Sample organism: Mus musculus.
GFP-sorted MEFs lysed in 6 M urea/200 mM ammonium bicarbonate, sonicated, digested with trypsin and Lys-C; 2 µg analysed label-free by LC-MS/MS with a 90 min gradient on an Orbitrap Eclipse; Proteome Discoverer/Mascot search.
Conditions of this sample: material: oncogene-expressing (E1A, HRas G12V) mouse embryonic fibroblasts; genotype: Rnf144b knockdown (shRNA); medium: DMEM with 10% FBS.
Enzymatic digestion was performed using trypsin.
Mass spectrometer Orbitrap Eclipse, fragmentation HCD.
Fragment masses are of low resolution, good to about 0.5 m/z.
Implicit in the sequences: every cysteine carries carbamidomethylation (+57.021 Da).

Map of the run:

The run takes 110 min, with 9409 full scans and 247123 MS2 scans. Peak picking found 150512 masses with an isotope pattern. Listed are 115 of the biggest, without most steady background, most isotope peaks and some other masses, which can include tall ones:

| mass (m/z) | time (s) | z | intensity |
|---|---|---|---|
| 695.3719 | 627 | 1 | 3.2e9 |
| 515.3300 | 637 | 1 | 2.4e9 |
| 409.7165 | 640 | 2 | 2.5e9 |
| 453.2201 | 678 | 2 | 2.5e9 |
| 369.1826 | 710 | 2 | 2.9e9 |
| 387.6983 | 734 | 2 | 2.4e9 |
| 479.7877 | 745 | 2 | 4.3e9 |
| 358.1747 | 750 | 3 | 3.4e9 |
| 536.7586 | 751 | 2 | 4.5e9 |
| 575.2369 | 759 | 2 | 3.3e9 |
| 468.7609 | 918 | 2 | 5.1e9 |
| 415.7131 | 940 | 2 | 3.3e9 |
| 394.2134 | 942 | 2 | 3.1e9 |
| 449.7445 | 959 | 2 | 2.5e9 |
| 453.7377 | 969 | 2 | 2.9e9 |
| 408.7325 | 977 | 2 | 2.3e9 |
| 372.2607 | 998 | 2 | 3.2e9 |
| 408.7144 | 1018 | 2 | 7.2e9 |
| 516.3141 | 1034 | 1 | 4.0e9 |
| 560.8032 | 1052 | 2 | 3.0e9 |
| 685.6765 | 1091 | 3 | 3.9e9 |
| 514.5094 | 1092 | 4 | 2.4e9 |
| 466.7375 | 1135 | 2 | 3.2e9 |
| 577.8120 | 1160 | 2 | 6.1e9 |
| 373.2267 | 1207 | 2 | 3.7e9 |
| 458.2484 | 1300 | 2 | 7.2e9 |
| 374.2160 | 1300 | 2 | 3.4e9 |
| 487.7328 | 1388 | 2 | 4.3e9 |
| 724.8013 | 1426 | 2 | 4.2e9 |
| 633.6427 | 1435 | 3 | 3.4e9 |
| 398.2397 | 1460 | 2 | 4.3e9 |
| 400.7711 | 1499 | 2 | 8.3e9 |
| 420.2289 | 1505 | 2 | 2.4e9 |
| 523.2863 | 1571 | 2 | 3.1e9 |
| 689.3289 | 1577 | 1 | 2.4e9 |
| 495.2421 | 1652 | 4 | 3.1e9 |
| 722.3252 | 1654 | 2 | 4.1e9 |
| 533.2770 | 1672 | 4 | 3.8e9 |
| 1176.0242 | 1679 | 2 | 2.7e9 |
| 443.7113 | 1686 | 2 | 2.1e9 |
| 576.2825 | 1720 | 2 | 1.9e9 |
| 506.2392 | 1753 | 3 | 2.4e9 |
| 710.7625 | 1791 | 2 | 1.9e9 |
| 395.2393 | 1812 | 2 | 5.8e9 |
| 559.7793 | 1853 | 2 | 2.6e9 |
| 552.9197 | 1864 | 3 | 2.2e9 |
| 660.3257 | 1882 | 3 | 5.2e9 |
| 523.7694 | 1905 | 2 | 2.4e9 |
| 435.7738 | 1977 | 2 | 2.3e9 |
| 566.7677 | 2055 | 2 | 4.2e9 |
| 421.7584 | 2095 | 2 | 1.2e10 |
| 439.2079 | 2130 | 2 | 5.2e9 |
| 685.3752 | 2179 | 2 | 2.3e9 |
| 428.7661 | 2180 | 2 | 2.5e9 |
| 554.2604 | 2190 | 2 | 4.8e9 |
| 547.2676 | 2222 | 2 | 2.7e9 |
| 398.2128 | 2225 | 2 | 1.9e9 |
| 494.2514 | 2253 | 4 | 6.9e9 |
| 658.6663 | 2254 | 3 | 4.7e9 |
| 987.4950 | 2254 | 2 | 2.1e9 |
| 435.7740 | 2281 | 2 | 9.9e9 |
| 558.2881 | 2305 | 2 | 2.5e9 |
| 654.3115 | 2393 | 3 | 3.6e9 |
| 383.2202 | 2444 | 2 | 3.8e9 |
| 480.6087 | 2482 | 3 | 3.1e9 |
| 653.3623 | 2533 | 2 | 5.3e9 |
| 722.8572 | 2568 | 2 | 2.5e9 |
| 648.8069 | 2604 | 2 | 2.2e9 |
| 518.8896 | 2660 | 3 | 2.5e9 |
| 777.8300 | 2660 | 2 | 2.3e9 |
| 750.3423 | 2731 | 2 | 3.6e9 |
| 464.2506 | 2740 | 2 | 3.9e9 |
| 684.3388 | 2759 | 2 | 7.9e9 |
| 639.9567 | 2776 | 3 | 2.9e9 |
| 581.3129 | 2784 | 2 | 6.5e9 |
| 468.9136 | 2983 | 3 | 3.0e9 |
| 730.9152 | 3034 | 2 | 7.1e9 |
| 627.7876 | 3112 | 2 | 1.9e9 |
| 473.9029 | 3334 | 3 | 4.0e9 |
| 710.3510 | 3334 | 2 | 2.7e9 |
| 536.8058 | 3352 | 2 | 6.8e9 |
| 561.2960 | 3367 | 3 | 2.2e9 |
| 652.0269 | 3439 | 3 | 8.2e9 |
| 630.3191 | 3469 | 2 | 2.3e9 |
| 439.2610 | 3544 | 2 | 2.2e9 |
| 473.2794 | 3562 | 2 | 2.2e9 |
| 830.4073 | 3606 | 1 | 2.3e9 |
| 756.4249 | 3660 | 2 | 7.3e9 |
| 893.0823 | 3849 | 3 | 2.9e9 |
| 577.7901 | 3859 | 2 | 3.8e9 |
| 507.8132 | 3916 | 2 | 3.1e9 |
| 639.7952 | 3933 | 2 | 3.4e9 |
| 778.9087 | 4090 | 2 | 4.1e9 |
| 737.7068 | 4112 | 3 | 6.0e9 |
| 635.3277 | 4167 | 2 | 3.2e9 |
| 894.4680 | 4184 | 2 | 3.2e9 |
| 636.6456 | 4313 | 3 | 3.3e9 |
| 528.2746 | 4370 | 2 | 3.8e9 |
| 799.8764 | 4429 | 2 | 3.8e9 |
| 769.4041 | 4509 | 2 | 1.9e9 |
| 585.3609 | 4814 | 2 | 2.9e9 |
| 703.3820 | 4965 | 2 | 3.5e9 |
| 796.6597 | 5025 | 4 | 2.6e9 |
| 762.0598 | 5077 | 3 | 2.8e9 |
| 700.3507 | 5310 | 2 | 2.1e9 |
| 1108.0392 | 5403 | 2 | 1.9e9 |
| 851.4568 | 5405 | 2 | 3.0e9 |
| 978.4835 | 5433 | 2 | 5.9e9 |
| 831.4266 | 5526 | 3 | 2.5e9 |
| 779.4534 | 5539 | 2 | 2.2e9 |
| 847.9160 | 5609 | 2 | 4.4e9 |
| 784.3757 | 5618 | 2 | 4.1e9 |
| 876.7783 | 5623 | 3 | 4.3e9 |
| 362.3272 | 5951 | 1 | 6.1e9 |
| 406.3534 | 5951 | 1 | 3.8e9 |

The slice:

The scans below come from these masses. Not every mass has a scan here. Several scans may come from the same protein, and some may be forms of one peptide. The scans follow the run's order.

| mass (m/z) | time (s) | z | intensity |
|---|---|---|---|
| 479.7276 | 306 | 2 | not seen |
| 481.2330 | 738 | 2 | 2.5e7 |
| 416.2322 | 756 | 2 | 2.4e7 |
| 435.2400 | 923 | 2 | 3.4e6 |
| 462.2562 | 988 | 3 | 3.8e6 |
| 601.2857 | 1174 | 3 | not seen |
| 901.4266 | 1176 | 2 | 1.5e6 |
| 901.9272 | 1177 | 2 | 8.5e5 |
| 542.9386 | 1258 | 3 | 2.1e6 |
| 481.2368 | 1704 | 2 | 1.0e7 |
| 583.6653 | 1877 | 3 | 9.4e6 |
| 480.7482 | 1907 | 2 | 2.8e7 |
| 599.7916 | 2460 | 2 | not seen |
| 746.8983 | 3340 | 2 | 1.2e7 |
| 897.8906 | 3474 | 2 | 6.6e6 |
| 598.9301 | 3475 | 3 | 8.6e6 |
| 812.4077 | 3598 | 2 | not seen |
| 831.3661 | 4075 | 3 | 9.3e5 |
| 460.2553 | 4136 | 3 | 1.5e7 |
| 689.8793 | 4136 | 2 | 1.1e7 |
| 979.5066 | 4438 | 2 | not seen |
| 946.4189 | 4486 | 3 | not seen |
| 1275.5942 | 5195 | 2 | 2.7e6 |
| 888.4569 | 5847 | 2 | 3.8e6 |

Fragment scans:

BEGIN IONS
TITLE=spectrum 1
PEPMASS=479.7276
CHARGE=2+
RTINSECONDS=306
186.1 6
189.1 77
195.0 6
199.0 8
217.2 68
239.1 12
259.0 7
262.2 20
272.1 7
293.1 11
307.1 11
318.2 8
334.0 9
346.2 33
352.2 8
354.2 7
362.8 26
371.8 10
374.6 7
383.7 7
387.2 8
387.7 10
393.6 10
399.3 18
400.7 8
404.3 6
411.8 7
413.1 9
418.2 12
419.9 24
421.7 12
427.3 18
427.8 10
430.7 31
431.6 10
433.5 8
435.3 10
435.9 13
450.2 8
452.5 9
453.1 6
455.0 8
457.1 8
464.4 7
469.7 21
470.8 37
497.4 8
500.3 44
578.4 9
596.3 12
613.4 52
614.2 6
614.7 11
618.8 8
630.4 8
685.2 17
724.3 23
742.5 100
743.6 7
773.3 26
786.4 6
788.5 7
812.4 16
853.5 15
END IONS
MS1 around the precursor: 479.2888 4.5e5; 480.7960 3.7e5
Assignments: 262.2: y2 +DK; 399.3: y3 +H; 500.3: y4 +T; 613.4: y5 +I; 742.5: y6 +E; 371.8: y6^2+; 217.2: b2 +SE; 346.2: b3 +E; 812.4: b7; 853.5: y7-18; 189.1: a2; 318.2: a3; 470.8: prec-18^2+; 614.2: y5 isotope; 743.6: y6 isotope
Potential peptides: {"SEEITHDK": "99%"}
Protein: E3 ubiquitin-protein ligase UBR1 (Ubr1, O70481)

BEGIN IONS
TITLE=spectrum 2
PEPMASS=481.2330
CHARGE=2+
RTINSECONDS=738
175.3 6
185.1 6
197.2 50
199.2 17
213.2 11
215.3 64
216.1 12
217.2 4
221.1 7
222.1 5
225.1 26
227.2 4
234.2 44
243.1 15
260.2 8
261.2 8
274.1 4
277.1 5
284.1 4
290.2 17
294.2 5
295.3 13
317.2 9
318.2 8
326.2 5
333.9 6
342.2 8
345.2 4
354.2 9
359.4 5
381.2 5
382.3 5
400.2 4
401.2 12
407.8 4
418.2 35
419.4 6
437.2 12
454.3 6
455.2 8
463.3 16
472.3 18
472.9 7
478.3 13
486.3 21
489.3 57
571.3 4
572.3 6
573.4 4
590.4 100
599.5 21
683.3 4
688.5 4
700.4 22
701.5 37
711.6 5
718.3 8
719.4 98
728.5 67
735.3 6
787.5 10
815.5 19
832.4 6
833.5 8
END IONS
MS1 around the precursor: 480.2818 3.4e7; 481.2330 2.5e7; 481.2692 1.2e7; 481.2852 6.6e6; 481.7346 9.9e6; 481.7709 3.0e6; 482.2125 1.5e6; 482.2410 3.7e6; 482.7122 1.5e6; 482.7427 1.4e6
Assignments: 290.2: y2 +DR; 418.2: y3 +Q; 489.3: y4 +A; 590.4: y5 +T; 719.4: y6 +E; 832.4: y7 +L; 243.1: b2 +EL; 400.2: y3-18; 401.2: y3-17; 572.3: y5-18; 815.5: y7-17; 225.1: b2-18; 354.2: b3-18; 455.2: b4-18; 215.3: a2
Potential peptides: {"ELETAQDR": "99%"}
Protein: Nucleoprotein TPR (Tpr, F6ZDS4)

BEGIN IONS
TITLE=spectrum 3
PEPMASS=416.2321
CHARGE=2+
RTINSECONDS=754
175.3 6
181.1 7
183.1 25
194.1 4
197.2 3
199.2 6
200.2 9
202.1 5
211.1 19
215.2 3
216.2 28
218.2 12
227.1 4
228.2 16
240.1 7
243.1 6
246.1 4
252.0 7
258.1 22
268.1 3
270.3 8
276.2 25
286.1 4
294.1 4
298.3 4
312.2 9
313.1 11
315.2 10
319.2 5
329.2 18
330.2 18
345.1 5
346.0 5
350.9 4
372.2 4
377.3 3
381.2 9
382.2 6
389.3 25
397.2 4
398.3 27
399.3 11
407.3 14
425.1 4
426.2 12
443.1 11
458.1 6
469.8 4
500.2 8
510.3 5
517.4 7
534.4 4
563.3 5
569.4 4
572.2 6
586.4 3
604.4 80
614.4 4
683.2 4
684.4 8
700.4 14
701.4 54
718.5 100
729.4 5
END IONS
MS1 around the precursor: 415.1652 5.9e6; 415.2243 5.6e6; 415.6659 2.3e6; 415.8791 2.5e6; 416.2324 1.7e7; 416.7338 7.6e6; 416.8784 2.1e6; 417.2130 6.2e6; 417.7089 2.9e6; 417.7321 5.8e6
Assignments: 276.2: y2 +EK; 389.3: y3 +I; 517.4: y4 +Q; 604.4: y5 +S; 718.5: y6 +N; 228.2: b2 +LN; 315.2: b3 +S; 443.1: b4 +Q; 258.1: y2-18; 372.2: y3-17; 586.4: y5-18; 700.4: y6-18; 211.1: b2-17; 425.1: b4-18; 426.2: b4-17; 200.2: a2; 407.3: prec-18^2+
Potential peptides: {"LNSQIEK": "90%"}
Protein: Nucleoprotein TPR (Tpr, F6ZDS4)

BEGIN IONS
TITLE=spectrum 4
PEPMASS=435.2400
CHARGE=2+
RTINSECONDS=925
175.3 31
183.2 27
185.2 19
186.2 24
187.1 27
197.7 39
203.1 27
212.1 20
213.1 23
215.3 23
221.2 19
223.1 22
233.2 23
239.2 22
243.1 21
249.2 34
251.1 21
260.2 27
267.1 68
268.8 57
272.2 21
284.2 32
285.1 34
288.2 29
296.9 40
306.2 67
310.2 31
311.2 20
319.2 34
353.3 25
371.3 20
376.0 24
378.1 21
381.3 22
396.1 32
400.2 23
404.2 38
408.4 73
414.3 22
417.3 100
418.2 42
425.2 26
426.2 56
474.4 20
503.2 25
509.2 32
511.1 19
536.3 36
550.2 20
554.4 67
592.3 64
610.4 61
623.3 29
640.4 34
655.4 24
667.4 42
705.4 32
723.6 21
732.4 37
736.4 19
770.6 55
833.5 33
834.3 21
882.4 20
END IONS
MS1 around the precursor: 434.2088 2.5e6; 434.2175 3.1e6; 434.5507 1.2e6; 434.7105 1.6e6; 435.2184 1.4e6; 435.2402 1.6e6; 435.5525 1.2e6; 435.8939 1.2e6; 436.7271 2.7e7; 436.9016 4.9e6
Assignments: 260.2: y2 +IK; 474.4: y4 +LT; 732.4: y6 +EE; 267.1: b2 +HE; 396.1: b3 +E; 509.2: b4 +L; 610.4: b5 +T; 243.1: y2-17; 249.2: b2-18; 378.1: b3-18; 239.2: a2; 426.2: prec-18^2+
Potential peptides: {"HEELTIK": "98%"}
Protein: Isoform 3 of Transcriptional repressor NF-X1 (Nfx1, B1AY10-3)

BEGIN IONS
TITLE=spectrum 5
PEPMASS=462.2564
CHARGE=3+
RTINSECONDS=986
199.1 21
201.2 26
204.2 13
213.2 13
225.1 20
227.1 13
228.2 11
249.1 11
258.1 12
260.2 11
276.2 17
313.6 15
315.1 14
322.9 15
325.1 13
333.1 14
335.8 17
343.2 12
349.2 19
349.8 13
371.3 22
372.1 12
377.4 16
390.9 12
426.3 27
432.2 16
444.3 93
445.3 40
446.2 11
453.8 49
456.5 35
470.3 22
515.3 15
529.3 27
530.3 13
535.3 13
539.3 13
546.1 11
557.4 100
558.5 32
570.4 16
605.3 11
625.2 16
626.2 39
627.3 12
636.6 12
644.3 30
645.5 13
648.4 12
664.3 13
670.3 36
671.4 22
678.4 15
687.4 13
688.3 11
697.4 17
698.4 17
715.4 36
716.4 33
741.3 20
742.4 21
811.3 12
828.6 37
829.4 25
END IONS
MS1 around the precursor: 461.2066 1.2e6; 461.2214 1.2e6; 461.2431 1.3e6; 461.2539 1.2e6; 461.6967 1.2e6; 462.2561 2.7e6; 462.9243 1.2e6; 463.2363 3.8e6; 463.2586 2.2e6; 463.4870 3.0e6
Assignments: 204.2: y2 +GK; 333.1: y3 +E; 470.3: y4 +H; 670.3: y6 +LS; 335.8: y6^2+; 741.3: y7 +A; 371.3: y7^2+; 343.2: b3 +RVS; 444.3: b4 +T; 644.3: b6 +IS; 322.9: b6^2+; 715.4: b7 +A; 426.3: b4-18; 539.3: b5-18 or y5-18; 557.4: y5 or b5; 828.6: b8 or y8; 456.5: prec-18^3+; 645.5: b6 isotope
Potential peptides: {"RVSTISALSHEGK": "99%"}
Protein: Remodeling and spacing factor 1 (Rsf1, E9PWW9)

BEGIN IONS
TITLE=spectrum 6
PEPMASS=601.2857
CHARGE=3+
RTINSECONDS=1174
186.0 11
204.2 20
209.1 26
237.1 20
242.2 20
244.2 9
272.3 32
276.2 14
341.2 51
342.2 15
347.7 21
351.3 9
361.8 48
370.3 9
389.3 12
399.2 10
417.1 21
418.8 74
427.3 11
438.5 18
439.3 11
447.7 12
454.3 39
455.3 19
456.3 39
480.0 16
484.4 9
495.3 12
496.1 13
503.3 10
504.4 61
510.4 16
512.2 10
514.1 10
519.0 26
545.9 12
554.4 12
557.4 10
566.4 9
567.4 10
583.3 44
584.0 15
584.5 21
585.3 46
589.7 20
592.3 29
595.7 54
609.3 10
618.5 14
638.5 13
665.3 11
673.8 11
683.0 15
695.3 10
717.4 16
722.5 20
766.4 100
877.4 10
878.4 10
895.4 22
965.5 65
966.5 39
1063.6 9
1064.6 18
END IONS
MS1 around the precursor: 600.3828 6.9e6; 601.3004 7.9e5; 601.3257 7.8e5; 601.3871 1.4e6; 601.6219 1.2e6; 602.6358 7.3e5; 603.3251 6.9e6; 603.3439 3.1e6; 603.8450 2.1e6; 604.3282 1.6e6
Assignments: 204.2: y2 +GK; 351.3: y3 +F; 695.3: y6 +QES; 766.4: y7 +A; 895.4: y8 +E; 341.2: b3 +RAI; 456.3: b4 +D; 585.3: b5 +E; 361.8: b6^2+ +H; 418.8: b7^2+ +N; 454.3: b8^2+ +A; 519.0: b9^2+ +E; 554.4: b10^2+ +A; 618.5: b11^2+ +Q; 683.0: b12^2+ +E; 717.4: b13-18^2+; 609.3: y11^2+ or b11-18^2+; 673.8: y12^2+ or b12-18^2+; 722.5: b6 or y13-18^2+; 595.7: prec-18^3+
Potential peptides: {"RAIDEHNAEAQESFGK": "99%"}
Protein: Kinesin-like protein KIF11 (Kif11, Q6P9P6)

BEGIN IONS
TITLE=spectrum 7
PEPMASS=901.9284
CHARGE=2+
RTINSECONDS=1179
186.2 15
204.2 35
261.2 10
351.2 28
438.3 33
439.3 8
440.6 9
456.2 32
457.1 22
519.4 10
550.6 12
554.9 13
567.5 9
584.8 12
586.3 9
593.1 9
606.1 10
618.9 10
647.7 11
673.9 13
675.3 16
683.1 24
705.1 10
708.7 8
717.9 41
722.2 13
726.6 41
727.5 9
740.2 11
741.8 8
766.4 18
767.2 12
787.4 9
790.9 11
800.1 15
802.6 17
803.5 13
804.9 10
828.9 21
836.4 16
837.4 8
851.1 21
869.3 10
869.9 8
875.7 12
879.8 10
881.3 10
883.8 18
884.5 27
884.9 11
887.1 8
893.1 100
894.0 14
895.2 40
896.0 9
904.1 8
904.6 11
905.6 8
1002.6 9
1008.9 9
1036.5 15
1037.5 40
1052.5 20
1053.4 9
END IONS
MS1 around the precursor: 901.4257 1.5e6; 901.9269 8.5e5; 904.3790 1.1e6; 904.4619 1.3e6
Assignments: 204.2: y2 +GK; 351.2: y3 +F; 438.3: y4 +S; 766.4: y7 +AQE; 895.2: y8 +E; 456.2: b4; 836.4: b7 +EHN; 1036.5: b9 +AE; 726.6: b13^2+; 186.2: y2-18; 673.9: y12^2+ or b12-18^2+; 837.4: b7 isotope
Potential peptides: {"RAIDEHNAEAQESFGK selected as M+1": "90%", "RAIDEHN(deam)AEAQESFGK": "5%"}
A deamidated peptide is hard to tell from a heavier isotope of the unmodified one.
Protein: Kinesin-like protein KIF11 (Kif11, Q6P9P6)

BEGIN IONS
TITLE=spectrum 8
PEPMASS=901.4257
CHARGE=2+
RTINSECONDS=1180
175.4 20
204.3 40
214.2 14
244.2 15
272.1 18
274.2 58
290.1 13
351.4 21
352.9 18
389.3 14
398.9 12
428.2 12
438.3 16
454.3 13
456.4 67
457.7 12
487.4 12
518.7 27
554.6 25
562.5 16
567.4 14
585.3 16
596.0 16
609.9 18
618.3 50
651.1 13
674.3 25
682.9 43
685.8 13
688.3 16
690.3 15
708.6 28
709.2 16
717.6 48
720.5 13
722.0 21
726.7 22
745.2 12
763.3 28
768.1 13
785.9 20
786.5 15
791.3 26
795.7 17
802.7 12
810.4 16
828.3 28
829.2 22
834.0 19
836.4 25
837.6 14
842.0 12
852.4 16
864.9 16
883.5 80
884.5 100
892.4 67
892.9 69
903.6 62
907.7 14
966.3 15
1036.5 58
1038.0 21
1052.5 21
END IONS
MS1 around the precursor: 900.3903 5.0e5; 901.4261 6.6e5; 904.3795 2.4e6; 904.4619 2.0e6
Same neutral mass as scan 6, in a different charge state and at about the same time. Shared peaks include that scan's b4, b5, b11^2+, b12^2+, y2 and y3.
Assignments: 204.3: y2 +GK; 351.4: y3 +F; 456.4: b4; 585.3: b5 +E; 836.4: b7 +HN; 1036.5: b9 +AE; 618.3: b11^2+ +AQ; 682.9: b12^2+ +E; 438.3: y4 or b4-18; 567.4: y5 or b5-18; 892.9: prec-18^2+
Potential peptides: {"RAIDEHNAEAQESFGK": "99%"}
Protein: Kinesin-like protein KIF11 (Kif11, Q6P9P6)

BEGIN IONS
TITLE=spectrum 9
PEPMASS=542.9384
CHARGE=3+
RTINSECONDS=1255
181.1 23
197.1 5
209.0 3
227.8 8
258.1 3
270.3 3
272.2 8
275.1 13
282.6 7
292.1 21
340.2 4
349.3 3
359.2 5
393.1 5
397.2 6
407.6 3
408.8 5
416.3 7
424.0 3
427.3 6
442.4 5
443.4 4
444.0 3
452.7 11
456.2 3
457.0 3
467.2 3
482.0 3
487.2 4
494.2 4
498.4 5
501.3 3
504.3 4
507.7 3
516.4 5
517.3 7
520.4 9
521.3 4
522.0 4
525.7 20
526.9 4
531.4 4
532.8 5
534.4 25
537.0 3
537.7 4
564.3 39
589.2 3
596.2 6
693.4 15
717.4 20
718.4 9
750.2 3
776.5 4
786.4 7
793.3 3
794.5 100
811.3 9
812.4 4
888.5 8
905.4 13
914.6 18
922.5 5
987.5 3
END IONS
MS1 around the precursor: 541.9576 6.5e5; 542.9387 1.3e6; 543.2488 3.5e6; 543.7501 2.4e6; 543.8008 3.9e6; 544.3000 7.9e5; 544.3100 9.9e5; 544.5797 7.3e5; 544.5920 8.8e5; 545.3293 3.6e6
Assignments: 416.3: y3 +IRK; 531.4: y4 +D; 717.4: y6 +GE; 408.8: y7^2+ +V; 516.4: y9^2+ +TN; 209.0: b2 +HA; 596.2: b6; 811.3: b8 +TN; 564.3: y11-18^2+; 181.1: a2; 718.4: y6 isotope; 812.4: b8 isotope
Potential peptides: {"HACIGGTNVGEDIRK": "99%"}
Protein: Eukaryotic initiation factor 4A-III (Eif4a3, Q91VC3)

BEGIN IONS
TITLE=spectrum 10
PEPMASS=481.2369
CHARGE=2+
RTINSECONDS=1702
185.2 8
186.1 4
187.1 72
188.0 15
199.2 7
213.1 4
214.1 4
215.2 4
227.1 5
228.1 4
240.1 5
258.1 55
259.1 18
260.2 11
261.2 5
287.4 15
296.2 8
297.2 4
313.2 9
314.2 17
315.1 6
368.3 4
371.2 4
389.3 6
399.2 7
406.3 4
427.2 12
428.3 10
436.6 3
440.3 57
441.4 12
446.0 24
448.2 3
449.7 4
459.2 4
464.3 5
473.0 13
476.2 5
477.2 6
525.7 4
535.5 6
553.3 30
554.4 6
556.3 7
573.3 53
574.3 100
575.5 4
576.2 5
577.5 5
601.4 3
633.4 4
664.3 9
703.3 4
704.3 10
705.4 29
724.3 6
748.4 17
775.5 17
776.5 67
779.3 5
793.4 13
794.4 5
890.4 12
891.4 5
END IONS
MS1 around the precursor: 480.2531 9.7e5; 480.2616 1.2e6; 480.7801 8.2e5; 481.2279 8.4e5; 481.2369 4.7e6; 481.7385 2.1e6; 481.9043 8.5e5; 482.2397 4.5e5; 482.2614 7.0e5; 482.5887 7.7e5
Assignments: 260.2: y2 +LK; 389.3: y3 +E; 573.3: y5 +PS; 287.4: y5^2+; 704.3: y6 +M; 775.5: y7 +A; 187.1: b2 +GE; 258.1: b3 +A; 459.2: y4-17; 240.1: b3-18
Potential peptides: {"GEAMPSELK": "99%"}
Protein: Glyoxylate reductase/hydroxypyruvate reductase (Grhpr, Q91Z53)

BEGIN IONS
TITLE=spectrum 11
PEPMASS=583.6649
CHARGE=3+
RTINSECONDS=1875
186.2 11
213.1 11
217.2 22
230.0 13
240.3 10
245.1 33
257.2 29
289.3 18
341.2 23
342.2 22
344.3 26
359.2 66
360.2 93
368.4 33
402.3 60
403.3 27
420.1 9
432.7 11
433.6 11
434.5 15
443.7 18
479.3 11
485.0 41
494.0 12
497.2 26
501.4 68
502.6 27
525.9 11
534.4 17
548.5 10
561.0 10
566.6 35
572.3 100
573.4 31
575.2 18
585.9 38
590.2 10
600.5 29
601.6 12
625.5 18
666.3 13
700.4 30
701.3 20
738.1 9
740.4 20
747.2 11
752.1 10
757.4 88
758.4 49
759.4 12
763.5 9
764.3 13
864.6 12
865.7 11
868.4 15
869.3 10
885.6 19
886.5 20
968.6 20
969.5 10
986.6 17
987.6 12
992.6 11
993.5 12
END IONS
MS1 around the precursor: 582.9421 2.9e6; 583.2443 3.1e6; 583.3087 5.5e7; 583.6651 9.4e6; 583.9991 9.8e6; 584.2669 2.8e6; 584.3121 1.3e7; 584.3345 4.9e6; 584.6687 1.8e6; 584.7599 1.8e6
Assignments: 289.3: y2 +NR; 402.3: y3 +L; 572.3: y5 +AV; 700.4: y6 +Q; 757.4: y7 +G; 885.6: y8 +Q; 986.6: y9 +T; 494.0: y9^2+; 747.2: y13^2+; 257.2: b2 +KK; 600.5: b5 +PFV; 763.5: b6 +Y; 864.6: b7 +T; 432.7: b7^2+; 992.6: b8 +Q; 740.4: y7-17; 501.4: y4 or b4; 573.4: y5 isotope; 601.6: b5 isotope; 758.4: y7 isotope; 987.6: y9 isotope
Potential peptides: {"KKPFVYTQGQAVLNR": "99%"}
Protein: Aminopeptidase B (Rnpep, Q8VCT3)

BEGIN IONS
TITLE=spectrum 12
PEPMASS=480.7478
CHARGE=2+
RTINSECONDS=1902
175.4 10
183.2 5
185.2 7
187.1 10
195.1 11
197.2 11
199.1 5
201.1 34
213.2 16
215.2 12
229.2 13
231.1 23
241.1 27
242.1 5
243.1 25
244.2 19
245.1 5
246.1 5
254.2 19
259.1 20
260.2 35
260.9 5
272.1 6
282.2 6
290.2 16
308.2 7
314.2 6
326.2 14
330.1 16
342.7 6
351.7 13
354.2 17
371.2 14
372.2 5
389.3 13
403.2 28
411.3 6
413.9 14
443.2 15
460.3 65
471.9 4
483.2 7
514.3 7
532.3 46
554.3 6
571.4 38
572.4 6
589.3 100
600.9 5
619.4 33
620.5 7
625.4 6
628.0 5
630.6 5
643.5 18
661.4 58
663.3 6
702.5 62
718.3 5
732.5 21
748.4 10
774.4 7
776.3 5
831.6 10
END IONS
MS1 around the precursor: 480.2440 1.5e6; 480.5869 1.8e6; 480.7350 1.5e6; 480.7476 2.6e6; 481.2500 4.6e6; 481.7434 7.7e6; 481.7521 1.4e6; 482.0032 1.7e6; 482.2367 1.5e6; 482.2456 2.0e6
Assignments: 260.2: y2 +IK; 389.3: y3 +E; 460.3: y4 +A; 589.3: y5 +E; 702.5: y6 +I; 351.7: y6^2+; 259.1: b2 +EE; 371.2: y3-18; 241.1: b2-18; 354.2: b3-18; 483.2: b4-18; 554.3: b5-18; 231.1: a2; 471.9: prec-18^2+
Potential peptides: {"EEIEAEIK": "99%"}
Protein: 26S proteasome non-ATPase regulatory subunit 9 (Psmd9, Q9CR00)

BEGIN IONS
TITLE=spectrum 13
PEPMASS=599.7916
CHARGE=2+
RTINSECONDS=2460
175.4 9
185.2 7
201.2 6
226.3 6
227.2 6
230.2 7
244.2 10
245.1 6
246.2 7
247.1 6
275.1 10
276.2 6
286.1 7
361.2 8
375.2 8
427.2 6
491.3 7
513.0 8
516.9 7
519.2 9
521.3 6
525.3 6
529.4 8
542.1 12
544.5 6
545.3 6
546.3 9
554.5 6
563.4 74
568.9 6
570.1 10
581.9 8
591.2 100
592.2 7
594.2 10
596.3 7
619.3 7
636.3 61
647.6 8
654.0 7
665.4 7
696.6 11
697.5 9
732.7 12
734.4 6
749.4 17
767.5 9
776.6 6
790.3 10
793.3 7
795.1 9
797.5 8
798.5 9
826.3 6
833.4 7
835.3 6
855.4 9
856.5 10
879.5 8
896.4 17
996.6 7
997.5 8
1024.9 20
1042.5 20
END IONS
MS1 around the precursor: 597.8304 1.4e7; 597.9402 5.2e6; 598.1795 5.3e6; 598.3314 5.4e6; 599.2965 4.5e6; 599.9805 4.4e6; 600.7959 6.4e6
Assignments: 175.4: y1 +R; 636.3: y4 +WFQ; 1042.5: y7 +YQD; 563.4: b4; 749.4: b5 +W; 896.4: b6 +F; 619.3: y4-17; 734.4: y5-17; 546.3: b4-17; 996.6: a7; 513.0: b7^2+ or y7-18^2+; 591.2: prec-18^2+
Potential peptides: {"RYQDWFQR": "99%"}
Protein: Integrator complex subunit 3 (Ints3, Q7TPD0)

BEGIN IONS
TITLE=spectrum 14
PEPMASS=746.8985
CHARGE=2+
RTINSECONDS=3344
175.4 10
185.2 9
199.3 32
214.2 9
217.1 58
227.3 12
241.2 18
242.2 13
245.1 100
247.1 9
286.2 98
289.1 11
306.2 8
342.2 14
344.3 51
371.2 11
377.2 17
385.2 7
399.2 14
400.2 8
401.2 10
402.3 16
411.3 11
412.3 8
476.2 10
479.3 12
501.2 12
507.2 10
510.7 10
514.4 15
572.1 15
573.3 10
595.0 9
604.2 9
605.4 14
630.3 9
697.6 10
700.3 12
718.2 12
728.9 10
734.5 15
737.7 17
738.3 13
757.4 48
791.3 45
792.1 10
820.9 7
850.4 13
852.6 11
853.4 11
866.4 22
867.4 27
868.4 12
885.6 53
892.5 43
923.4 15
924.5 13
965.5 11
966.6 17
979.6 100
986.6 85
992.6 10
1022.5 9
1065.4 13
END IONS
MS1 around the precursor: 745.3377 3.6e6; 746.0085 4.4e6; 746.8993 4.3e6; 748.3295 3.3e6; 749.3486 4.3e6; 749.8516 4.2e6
Compared with scan 11, the neutral mass is about 256.19 Da lighter. The peaks in common include that scan's y2, y3, y6, y7, y8 and y9. Shifted by that mass: scan 11's b5 to 344.3 (b3 here), b6 to 507.2 (b4 here).
Assignments: 175.4: y1 +R; 289.1: y2 +N; 402.3: y3 +L; 501.2: y4 +V; 700.3: y6 +QA; 757.4: y7 +G; 885.6: y8 +Q; 986.6: y9 +T; 245.1: b2 +PF; 344.3: b3 +V; 507.2: b4 +Y; 992.6: b9; 385.2: y3-17; 227.3: b2-18; 217.1: a2; 479.3: a4
Potential peptides: {"PFVYTQGQAVLNR": "99%"}
Protein: Aminopeptidase B (Rnpep, Q8VCT3)

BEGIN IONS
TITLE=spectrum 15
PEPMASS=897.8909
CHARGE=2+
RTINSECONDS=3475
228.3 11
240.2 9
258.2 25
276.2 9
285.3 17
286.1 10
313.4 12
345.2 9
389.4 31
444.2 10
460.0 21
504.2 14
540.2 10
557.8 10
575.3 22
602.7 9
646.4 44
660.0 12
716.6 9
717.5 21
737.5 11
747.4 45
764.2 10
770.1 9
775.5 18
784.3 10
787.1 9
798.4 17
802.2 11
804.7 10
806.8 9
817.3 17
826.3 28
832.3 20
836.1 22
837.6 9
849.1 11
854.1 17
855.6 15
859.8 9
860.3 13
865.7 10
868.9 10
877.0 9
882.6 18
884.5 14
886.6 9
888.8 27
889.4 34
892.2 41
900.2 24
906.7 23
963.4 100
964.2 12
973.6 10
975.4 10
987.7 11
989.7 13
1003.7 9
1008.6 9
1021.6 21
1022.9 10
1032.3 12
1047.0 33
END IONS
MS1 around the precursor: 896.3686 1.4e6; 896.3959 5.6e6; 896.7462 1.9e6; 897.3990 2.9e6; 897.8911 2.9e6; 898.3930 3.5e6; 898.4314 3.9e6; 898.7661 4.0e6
Assignments: 276.2: y2 +EK; 775.5: y6; 906.7: y7 +M; 963.4: y8 +G; 747.4: y13^2+; 389.4: b3 +WDS; 575.3: b5 +DA; 646.4: b6 +A; 832.3: b7 +W; 504.2: b4 or y4; 964.2: y8 isotope
Potential peptides: {"WDSDAAWGMDRVEEK": "99%"}
Protein: ADP-ribosylation factor GTPase-activating protein 2 (Arfgap2, Q99K28)

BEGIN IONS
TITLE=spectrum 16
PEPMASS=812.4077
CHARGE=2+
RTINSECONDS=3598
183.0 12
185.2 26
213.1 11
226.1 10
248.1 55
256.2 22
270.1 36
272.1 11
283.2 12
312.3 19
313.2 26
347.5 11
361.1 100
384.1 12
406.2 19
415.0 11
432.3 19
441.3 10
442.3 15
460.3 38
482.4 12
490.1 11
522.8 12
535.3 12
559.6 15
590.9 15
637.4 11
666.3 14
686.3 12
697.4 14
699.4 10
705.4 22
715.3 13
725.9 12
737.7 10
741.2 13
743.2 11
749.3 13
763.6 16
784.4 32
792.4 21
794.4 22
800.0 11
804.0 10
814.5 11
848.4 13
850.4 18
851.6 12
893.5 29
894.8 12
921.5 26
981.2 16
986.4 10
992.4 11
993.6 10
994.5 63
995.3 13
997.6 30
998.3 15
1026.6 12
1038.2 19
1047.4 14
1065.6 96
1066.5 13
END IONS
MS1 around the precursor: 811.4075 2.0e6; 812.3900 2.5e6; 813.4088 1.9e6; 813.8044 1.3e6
Assignments: 406.2: y3 +CVK; 535.3: y4 +E; 705.4: y6 +GL; 792.4: y7 +S; 893.5: y8 +T; 994.5: y9 +T; 1065.6: y10 +A; 248.1: b2 +SC; 361.1: b3 +L; 460.3: b4 +V; 442.3: b4-18; 814.5: b8-18; 432.3: a4; 995.3: y9 isotope; 1066.5: y10 isotope
Potential peptides: {"SCLVVATTSGLECVK": "99%"}
Protein: E3 ubiquitin-protein ligase UBR1 (Ubr1, O70481)

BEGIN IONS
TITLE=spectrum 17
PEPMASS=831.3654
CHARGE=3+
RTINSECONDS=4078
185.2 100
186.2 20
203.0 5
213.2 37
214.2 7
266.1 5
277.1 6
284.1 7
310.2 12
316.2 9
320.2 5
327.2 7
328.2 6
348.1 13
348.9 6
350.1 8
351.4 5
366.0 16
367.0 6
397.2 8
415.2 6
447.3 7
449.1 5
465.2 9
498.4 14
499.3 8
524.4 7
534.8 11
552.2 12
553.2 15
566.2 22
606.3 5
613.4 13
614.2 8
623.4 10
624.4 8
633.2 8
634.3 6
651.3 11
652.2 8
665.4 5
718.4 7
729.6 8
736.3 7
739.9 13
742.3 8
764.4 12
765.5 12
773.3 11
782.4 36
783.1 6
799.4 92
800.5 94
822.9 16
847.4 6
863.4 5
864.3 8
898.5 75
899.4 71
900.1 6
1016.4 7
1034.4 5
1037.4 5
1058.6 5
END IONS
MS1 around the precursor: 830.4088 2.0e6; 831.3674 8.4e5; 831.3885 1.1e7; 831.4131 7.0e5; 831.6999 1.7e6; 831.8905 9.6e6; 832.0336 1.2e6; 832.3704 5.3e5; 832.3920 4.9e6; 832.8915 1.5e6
Assignments: nothing assigned
Potential peptides: none found

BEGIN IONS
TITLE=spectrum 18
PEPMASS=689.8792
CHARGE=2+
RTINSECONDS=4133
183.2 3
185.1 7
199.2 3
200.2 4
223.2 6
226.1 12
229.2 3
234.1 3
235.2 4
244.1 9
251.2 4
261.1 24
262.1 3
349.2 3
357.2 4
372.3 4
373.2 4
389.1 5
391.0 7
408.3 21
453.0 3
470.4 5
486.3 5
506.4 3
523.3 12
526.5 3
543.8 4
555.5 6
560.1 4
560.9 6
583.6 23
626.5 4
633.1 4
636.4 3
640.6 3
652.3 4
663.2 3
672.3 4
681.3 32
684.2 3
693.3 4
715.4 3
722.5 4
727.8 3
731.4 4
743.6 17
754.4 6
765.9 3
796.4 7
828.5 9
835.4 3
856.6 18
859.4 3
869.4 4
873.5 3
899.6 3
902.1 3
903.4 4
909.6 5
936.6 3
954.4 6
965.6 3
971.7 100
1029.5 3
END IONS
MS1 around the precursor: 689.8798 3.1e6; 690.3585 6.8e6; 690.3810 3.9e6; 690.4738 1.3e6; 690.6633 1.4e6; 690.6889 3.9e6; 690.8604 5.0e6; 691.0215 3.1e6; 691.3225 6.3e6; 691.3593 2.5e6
Assignments: 261.1: y2 +NK; 408.3: y3 +F; 523.3: y4 +D; 636.4: y5 +I; 796.4: y6 +C; 909.6: y7 +L; 470.4: b4; 583.6: b5 +L; 743.6: b6 +C; 856.6: b7 +I; 971.7: b8 +D; 506.4: y4-17; 828.5: a7; 681.3: prec-18^2+
Potential peptides: {"RLSLLCIDFNK": "99%"}
Protein: Thimet oligopeptidase (Thop1, Q8C1A5)

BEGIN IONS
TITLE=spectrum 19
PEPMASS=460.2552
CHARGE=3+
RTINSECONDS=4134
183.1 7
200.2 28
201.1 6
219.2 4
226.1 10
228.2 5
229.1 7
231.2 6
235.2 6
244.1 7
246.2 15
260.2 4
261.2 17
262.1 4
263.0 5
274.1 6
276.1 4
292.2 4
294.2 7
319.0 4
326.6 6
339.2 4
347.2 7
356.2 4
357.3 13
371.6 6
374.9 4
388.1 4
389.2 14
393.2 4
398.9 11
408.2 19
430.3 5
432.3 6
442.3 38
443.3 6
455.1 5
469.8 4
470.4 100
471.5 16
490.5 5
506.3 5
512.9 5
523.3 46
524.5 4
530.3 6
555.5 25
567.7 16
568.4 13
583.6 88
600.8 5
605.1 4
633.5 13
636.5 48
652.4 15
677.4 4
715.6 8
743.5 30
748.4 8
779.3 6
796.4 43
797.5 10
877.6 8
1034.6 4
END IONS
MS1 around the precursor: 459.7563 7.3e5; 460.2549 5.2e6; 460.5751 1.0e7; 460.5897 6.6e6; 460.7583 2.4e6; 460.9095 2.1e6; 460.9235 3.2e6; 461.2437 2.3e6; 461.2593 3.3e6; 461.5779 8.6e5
Same neutral mass as scan 18, at another charge and at about the same time. The peaks in common include scan 18's b4, b5, b6, y2, y3, y4, y5 and y6.
Assignments: 261.2: y2 +NK; 408.2: y3 +F; 523.3: y4 +D; 636.5: y5 +I; 319.0: y5^2+; 796.4: y6 +C; 398.9: y6^2+; 555.5: y9^2+ +SLL; 357.3: b3 +RLS; 470.4: b4 +L; 583.6: b5 +L; 743.5: b6 +C; 244.1: y2-17; 339.2: b3-18; 471.5: b4 isotope; 524.5: y4 isotope; 797.5: y6 isotope
Potential peptides: {"RLSLLCIDFNK": "99%"}
Protein: Thimet oligopeptidase (Thop1, Q8C1A5)

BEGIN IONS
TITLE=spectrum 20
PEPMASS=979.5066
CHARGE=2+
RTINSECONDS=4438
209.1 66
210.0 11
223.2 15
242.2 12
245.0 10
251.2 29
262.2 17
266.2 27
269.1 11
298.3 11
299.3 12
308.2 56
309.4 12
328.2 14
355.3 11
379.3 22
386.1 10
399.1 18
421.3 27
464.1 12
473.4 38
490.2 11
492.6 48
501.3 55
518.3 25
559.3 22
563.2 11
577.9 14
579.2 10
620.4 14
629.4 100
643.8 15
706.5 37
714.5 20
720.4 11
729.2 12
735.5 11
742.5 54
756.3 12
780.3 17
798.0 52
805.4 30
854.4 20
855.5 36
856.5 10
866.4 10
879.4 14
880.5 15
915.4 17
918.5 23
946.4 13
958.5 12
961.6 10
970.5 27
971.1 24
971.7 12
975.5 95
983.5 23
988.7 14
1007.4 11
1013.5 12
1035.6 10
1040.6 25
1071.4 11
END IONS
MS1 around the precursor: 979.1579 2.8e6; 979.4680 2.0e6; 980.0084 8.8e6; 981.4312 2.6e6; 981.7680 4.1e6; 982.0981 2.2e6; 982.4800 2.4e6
Assignments: 262.2: y2 +SR; 399.1: y3 +H; 559.3: y4 +C; 706.5: y5 +F; 805.4: y6 +V; 918.5: y7 +I; 975.5: y8 +G; 798.0: y13^2+; 251.2: b2 +SY; 501.3: b4 +LH; 629.4: b5 +Q; 742.5: b6 +I; 855.5: b7 +L; 983.5: b8 +Q; 492.6: b8^2+; 1040.6: b9 +G; 958.5: y8-17; 223.2: a2; 473.4: a4; 714.5: a6; 970.5: prec-18^2+; 856.5: b7 isotope
Potential peptides: {"SYLHQILQGIVFCHSR": "99%"}
Protein: Cyclin-dependent kinase 1 (Cdk1, P11440)

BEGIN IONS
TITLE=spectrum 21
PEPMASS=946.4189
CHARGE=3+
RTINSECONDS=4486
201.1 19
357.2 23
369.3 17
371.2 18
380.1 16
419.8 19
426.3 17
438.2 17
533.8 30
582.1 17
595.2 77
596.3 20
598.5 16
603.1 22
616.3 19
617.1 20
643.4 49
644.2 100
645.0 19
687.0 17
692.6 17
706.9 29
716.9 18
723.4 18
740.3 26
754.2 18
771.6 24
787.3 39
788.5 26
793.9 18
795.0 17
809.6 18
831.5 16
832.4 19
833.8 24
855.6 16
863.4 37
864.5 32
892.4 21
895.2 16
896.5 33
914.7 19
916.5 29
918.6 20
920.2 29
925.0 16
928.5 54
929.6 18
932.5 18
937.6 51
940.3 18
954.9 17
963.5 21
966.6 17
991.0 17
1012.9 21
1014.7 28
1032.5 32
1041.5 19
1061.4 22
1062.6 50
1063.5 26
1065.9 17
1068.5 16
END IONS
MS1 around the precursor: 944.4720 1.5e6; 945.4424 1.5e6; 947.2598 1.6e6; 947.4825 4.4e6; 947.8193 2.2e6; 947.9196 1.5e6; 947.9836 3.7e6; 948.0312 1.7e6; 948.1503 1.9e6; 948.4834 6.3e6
Assignments: nothing assigned
Potential peptides: unidentified

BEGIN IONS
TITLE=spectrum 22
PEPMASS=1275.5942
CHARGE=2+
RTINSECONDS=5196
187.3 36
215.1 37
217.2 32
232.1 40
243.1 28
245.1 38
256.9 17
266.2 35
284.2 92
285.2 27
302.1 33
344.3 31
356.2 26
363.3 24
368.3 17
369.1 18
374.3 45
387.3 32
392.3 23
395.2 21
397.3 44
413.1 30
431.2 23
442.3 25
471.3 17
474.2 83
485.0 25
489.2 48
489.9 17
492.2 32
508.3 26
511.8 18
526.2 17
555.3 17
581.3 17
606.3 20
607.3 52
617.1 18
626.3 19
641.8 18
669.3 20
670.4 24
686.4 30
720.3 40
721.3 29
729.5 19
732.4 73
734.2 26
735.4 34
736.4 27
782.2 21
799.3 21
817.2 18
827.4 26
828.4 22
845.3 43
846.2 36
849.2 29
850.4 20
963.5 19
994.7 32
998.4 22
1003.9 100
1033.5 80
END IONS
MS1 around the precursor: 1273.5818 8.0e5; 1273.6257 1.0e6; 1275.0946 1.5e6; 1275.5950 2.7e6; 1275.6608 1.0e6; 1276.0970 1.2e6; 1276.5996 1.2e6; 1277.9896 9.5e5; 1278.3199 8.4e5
Assignments: 363.3: y3 +SEK; 492.2: y4 +E; 607.3: y5 +D; 720.3: y6 +L; 849.2: y7 +E; 963.5: y8 +N; 302.1: b3 +LST; 284.2: b3-18; 397.3: b4-18; 526.2: b5-18; 850.4: y7 isotope
Potential peptides: {"LSTLEPFEDQDLPTNELDESEK selected as M+1": "90%"}
Protein: Protein LTV1 homolog (Ltv1, Q6NSQ7)

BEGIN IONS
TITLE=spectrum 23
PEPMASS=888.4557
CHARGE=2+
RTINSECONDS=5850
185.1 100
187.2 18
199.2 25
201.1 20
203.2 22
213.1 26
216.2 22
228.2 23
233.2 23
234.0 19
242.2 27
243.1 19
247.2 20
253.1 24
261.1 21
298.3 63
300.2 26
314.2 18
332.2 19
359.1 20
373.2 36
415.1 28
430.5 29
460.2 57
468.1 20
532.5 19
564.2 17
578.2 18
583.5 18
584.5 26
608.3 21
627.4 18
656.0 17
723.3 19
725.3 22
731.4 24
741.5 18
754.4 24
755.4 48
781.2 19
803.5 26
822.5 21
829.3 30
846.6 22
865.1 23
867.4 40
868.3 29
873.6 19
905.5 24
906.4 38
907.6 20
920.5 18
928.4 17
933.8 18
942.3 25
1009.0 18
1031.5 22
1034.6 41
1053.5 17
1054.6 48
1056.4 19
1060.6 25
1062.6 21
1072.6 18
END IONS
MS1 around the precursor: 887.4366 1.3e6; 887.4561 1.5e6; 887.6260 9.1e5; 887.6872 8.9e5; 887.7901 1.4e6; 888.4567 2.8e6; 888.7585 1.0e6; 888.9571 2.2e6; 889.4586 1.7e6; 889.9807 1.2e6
Assignments: 373.2: y3 +PEK; 460.2: y4 +S; 754.4: y6 +FF; 867.4: y7 +L; 1053.5: y8 +W; 185.1: b2 +LA; 298.3: b3 +L; 608.3: b5 +FY; 723.3: b6 +D
Potential peptides: {"LALFYDWLFFSPEK": "99%"}
Protein: Integrator complex subunit 3 (Ints3, Q7TPD0)

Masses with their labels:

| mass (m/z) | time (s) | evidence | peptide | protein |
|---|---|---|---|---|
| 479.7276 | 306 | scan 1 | SEEITHDK | Ubr1 |
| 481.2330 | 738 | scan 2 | ELETAQDR | Tpr |
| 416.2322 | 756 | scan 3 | LNSQIEK | Tpr |
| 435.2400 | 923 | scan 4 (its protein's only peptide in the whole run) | HEELTIK | Nfx1 (rests on one peptide) |
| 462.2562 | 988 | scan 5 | RVSTISALSHEGK | Rsf1 |
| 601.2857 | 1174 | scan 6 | RAIDEHNAEAQESFGK | Kif11 |
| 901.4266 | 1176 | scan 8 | RAIDEHNAEAQESFGK | Kif11 |
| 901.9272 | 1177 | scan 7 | RAIDEHNAEAQESFGK selected as M+1 | Kif11 |
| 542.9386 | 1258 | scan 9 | HACIGGTNVGEDIRK | Eif4a3 |
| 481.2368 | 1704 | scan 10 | GEAMPSELK | Grhpr |
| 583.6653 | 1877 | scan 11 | KKPFVYTQGQAVLNR | Rnpep |
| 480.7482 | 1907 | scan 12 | EEIEAEIK | Psmd9 |
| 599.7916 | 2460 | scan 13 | RYQDWFQR | Ints3 |
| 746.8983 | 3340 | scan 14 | PFVYTQGQAVLNR | Rnpep |
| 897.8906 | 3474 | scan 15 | WDSDAAWGMDRVEEK | Arfgap2 |
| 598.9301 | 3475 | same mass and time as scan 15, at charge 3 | WDSDAAWGMDRVEEK | Arfgap2 |
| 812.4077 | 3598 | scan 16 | SCLVVATTSGLECVK | Ubr1 |
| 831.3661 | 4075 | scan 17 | not assigned | - |
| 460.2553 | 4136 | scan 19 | RLSLLCIDFNK | Thop1 |
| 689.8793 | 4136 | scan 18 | RLSLLCIDFNK | Thop1 |
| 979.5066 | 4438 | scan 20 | SYLHQILQGIVFCHSR | Cdk1 |
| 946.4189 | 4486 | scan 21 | not assigned | - |
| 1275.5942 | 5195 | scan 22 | LSTLEPFEDQDLPTNELDESEK selected as M+1 | Ltv1 |
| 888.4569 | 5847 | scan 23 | LALFYDWLFFSPEK | Ints3 |

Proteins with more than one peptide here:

- Scans 1 and 16: 2 peptides of E3 ubiquitin-protein ligase UBR1 (Ubr1, O70481). These scans cover residues 995-1017 of its 1757 residues.
- Scans 2 and 3: 2 peptides of Nucleoprotein TPR (Tpr, F6ZDS4). These scans cover residues 172-179 and 911-917 of its 2431 residues.
- Scans 11 and 14: 2 peptides of Aminopeptidase B (Rnpep, Q8VCT3). These scans cover residues 162-176 of its 650 residues.
- Scans 13 and 23: 2 peptides of Integrator complex subunit 3 (Ints3, Q7TPD0). These scans cover residues 326-333 and 392-405 of its 1041 residues.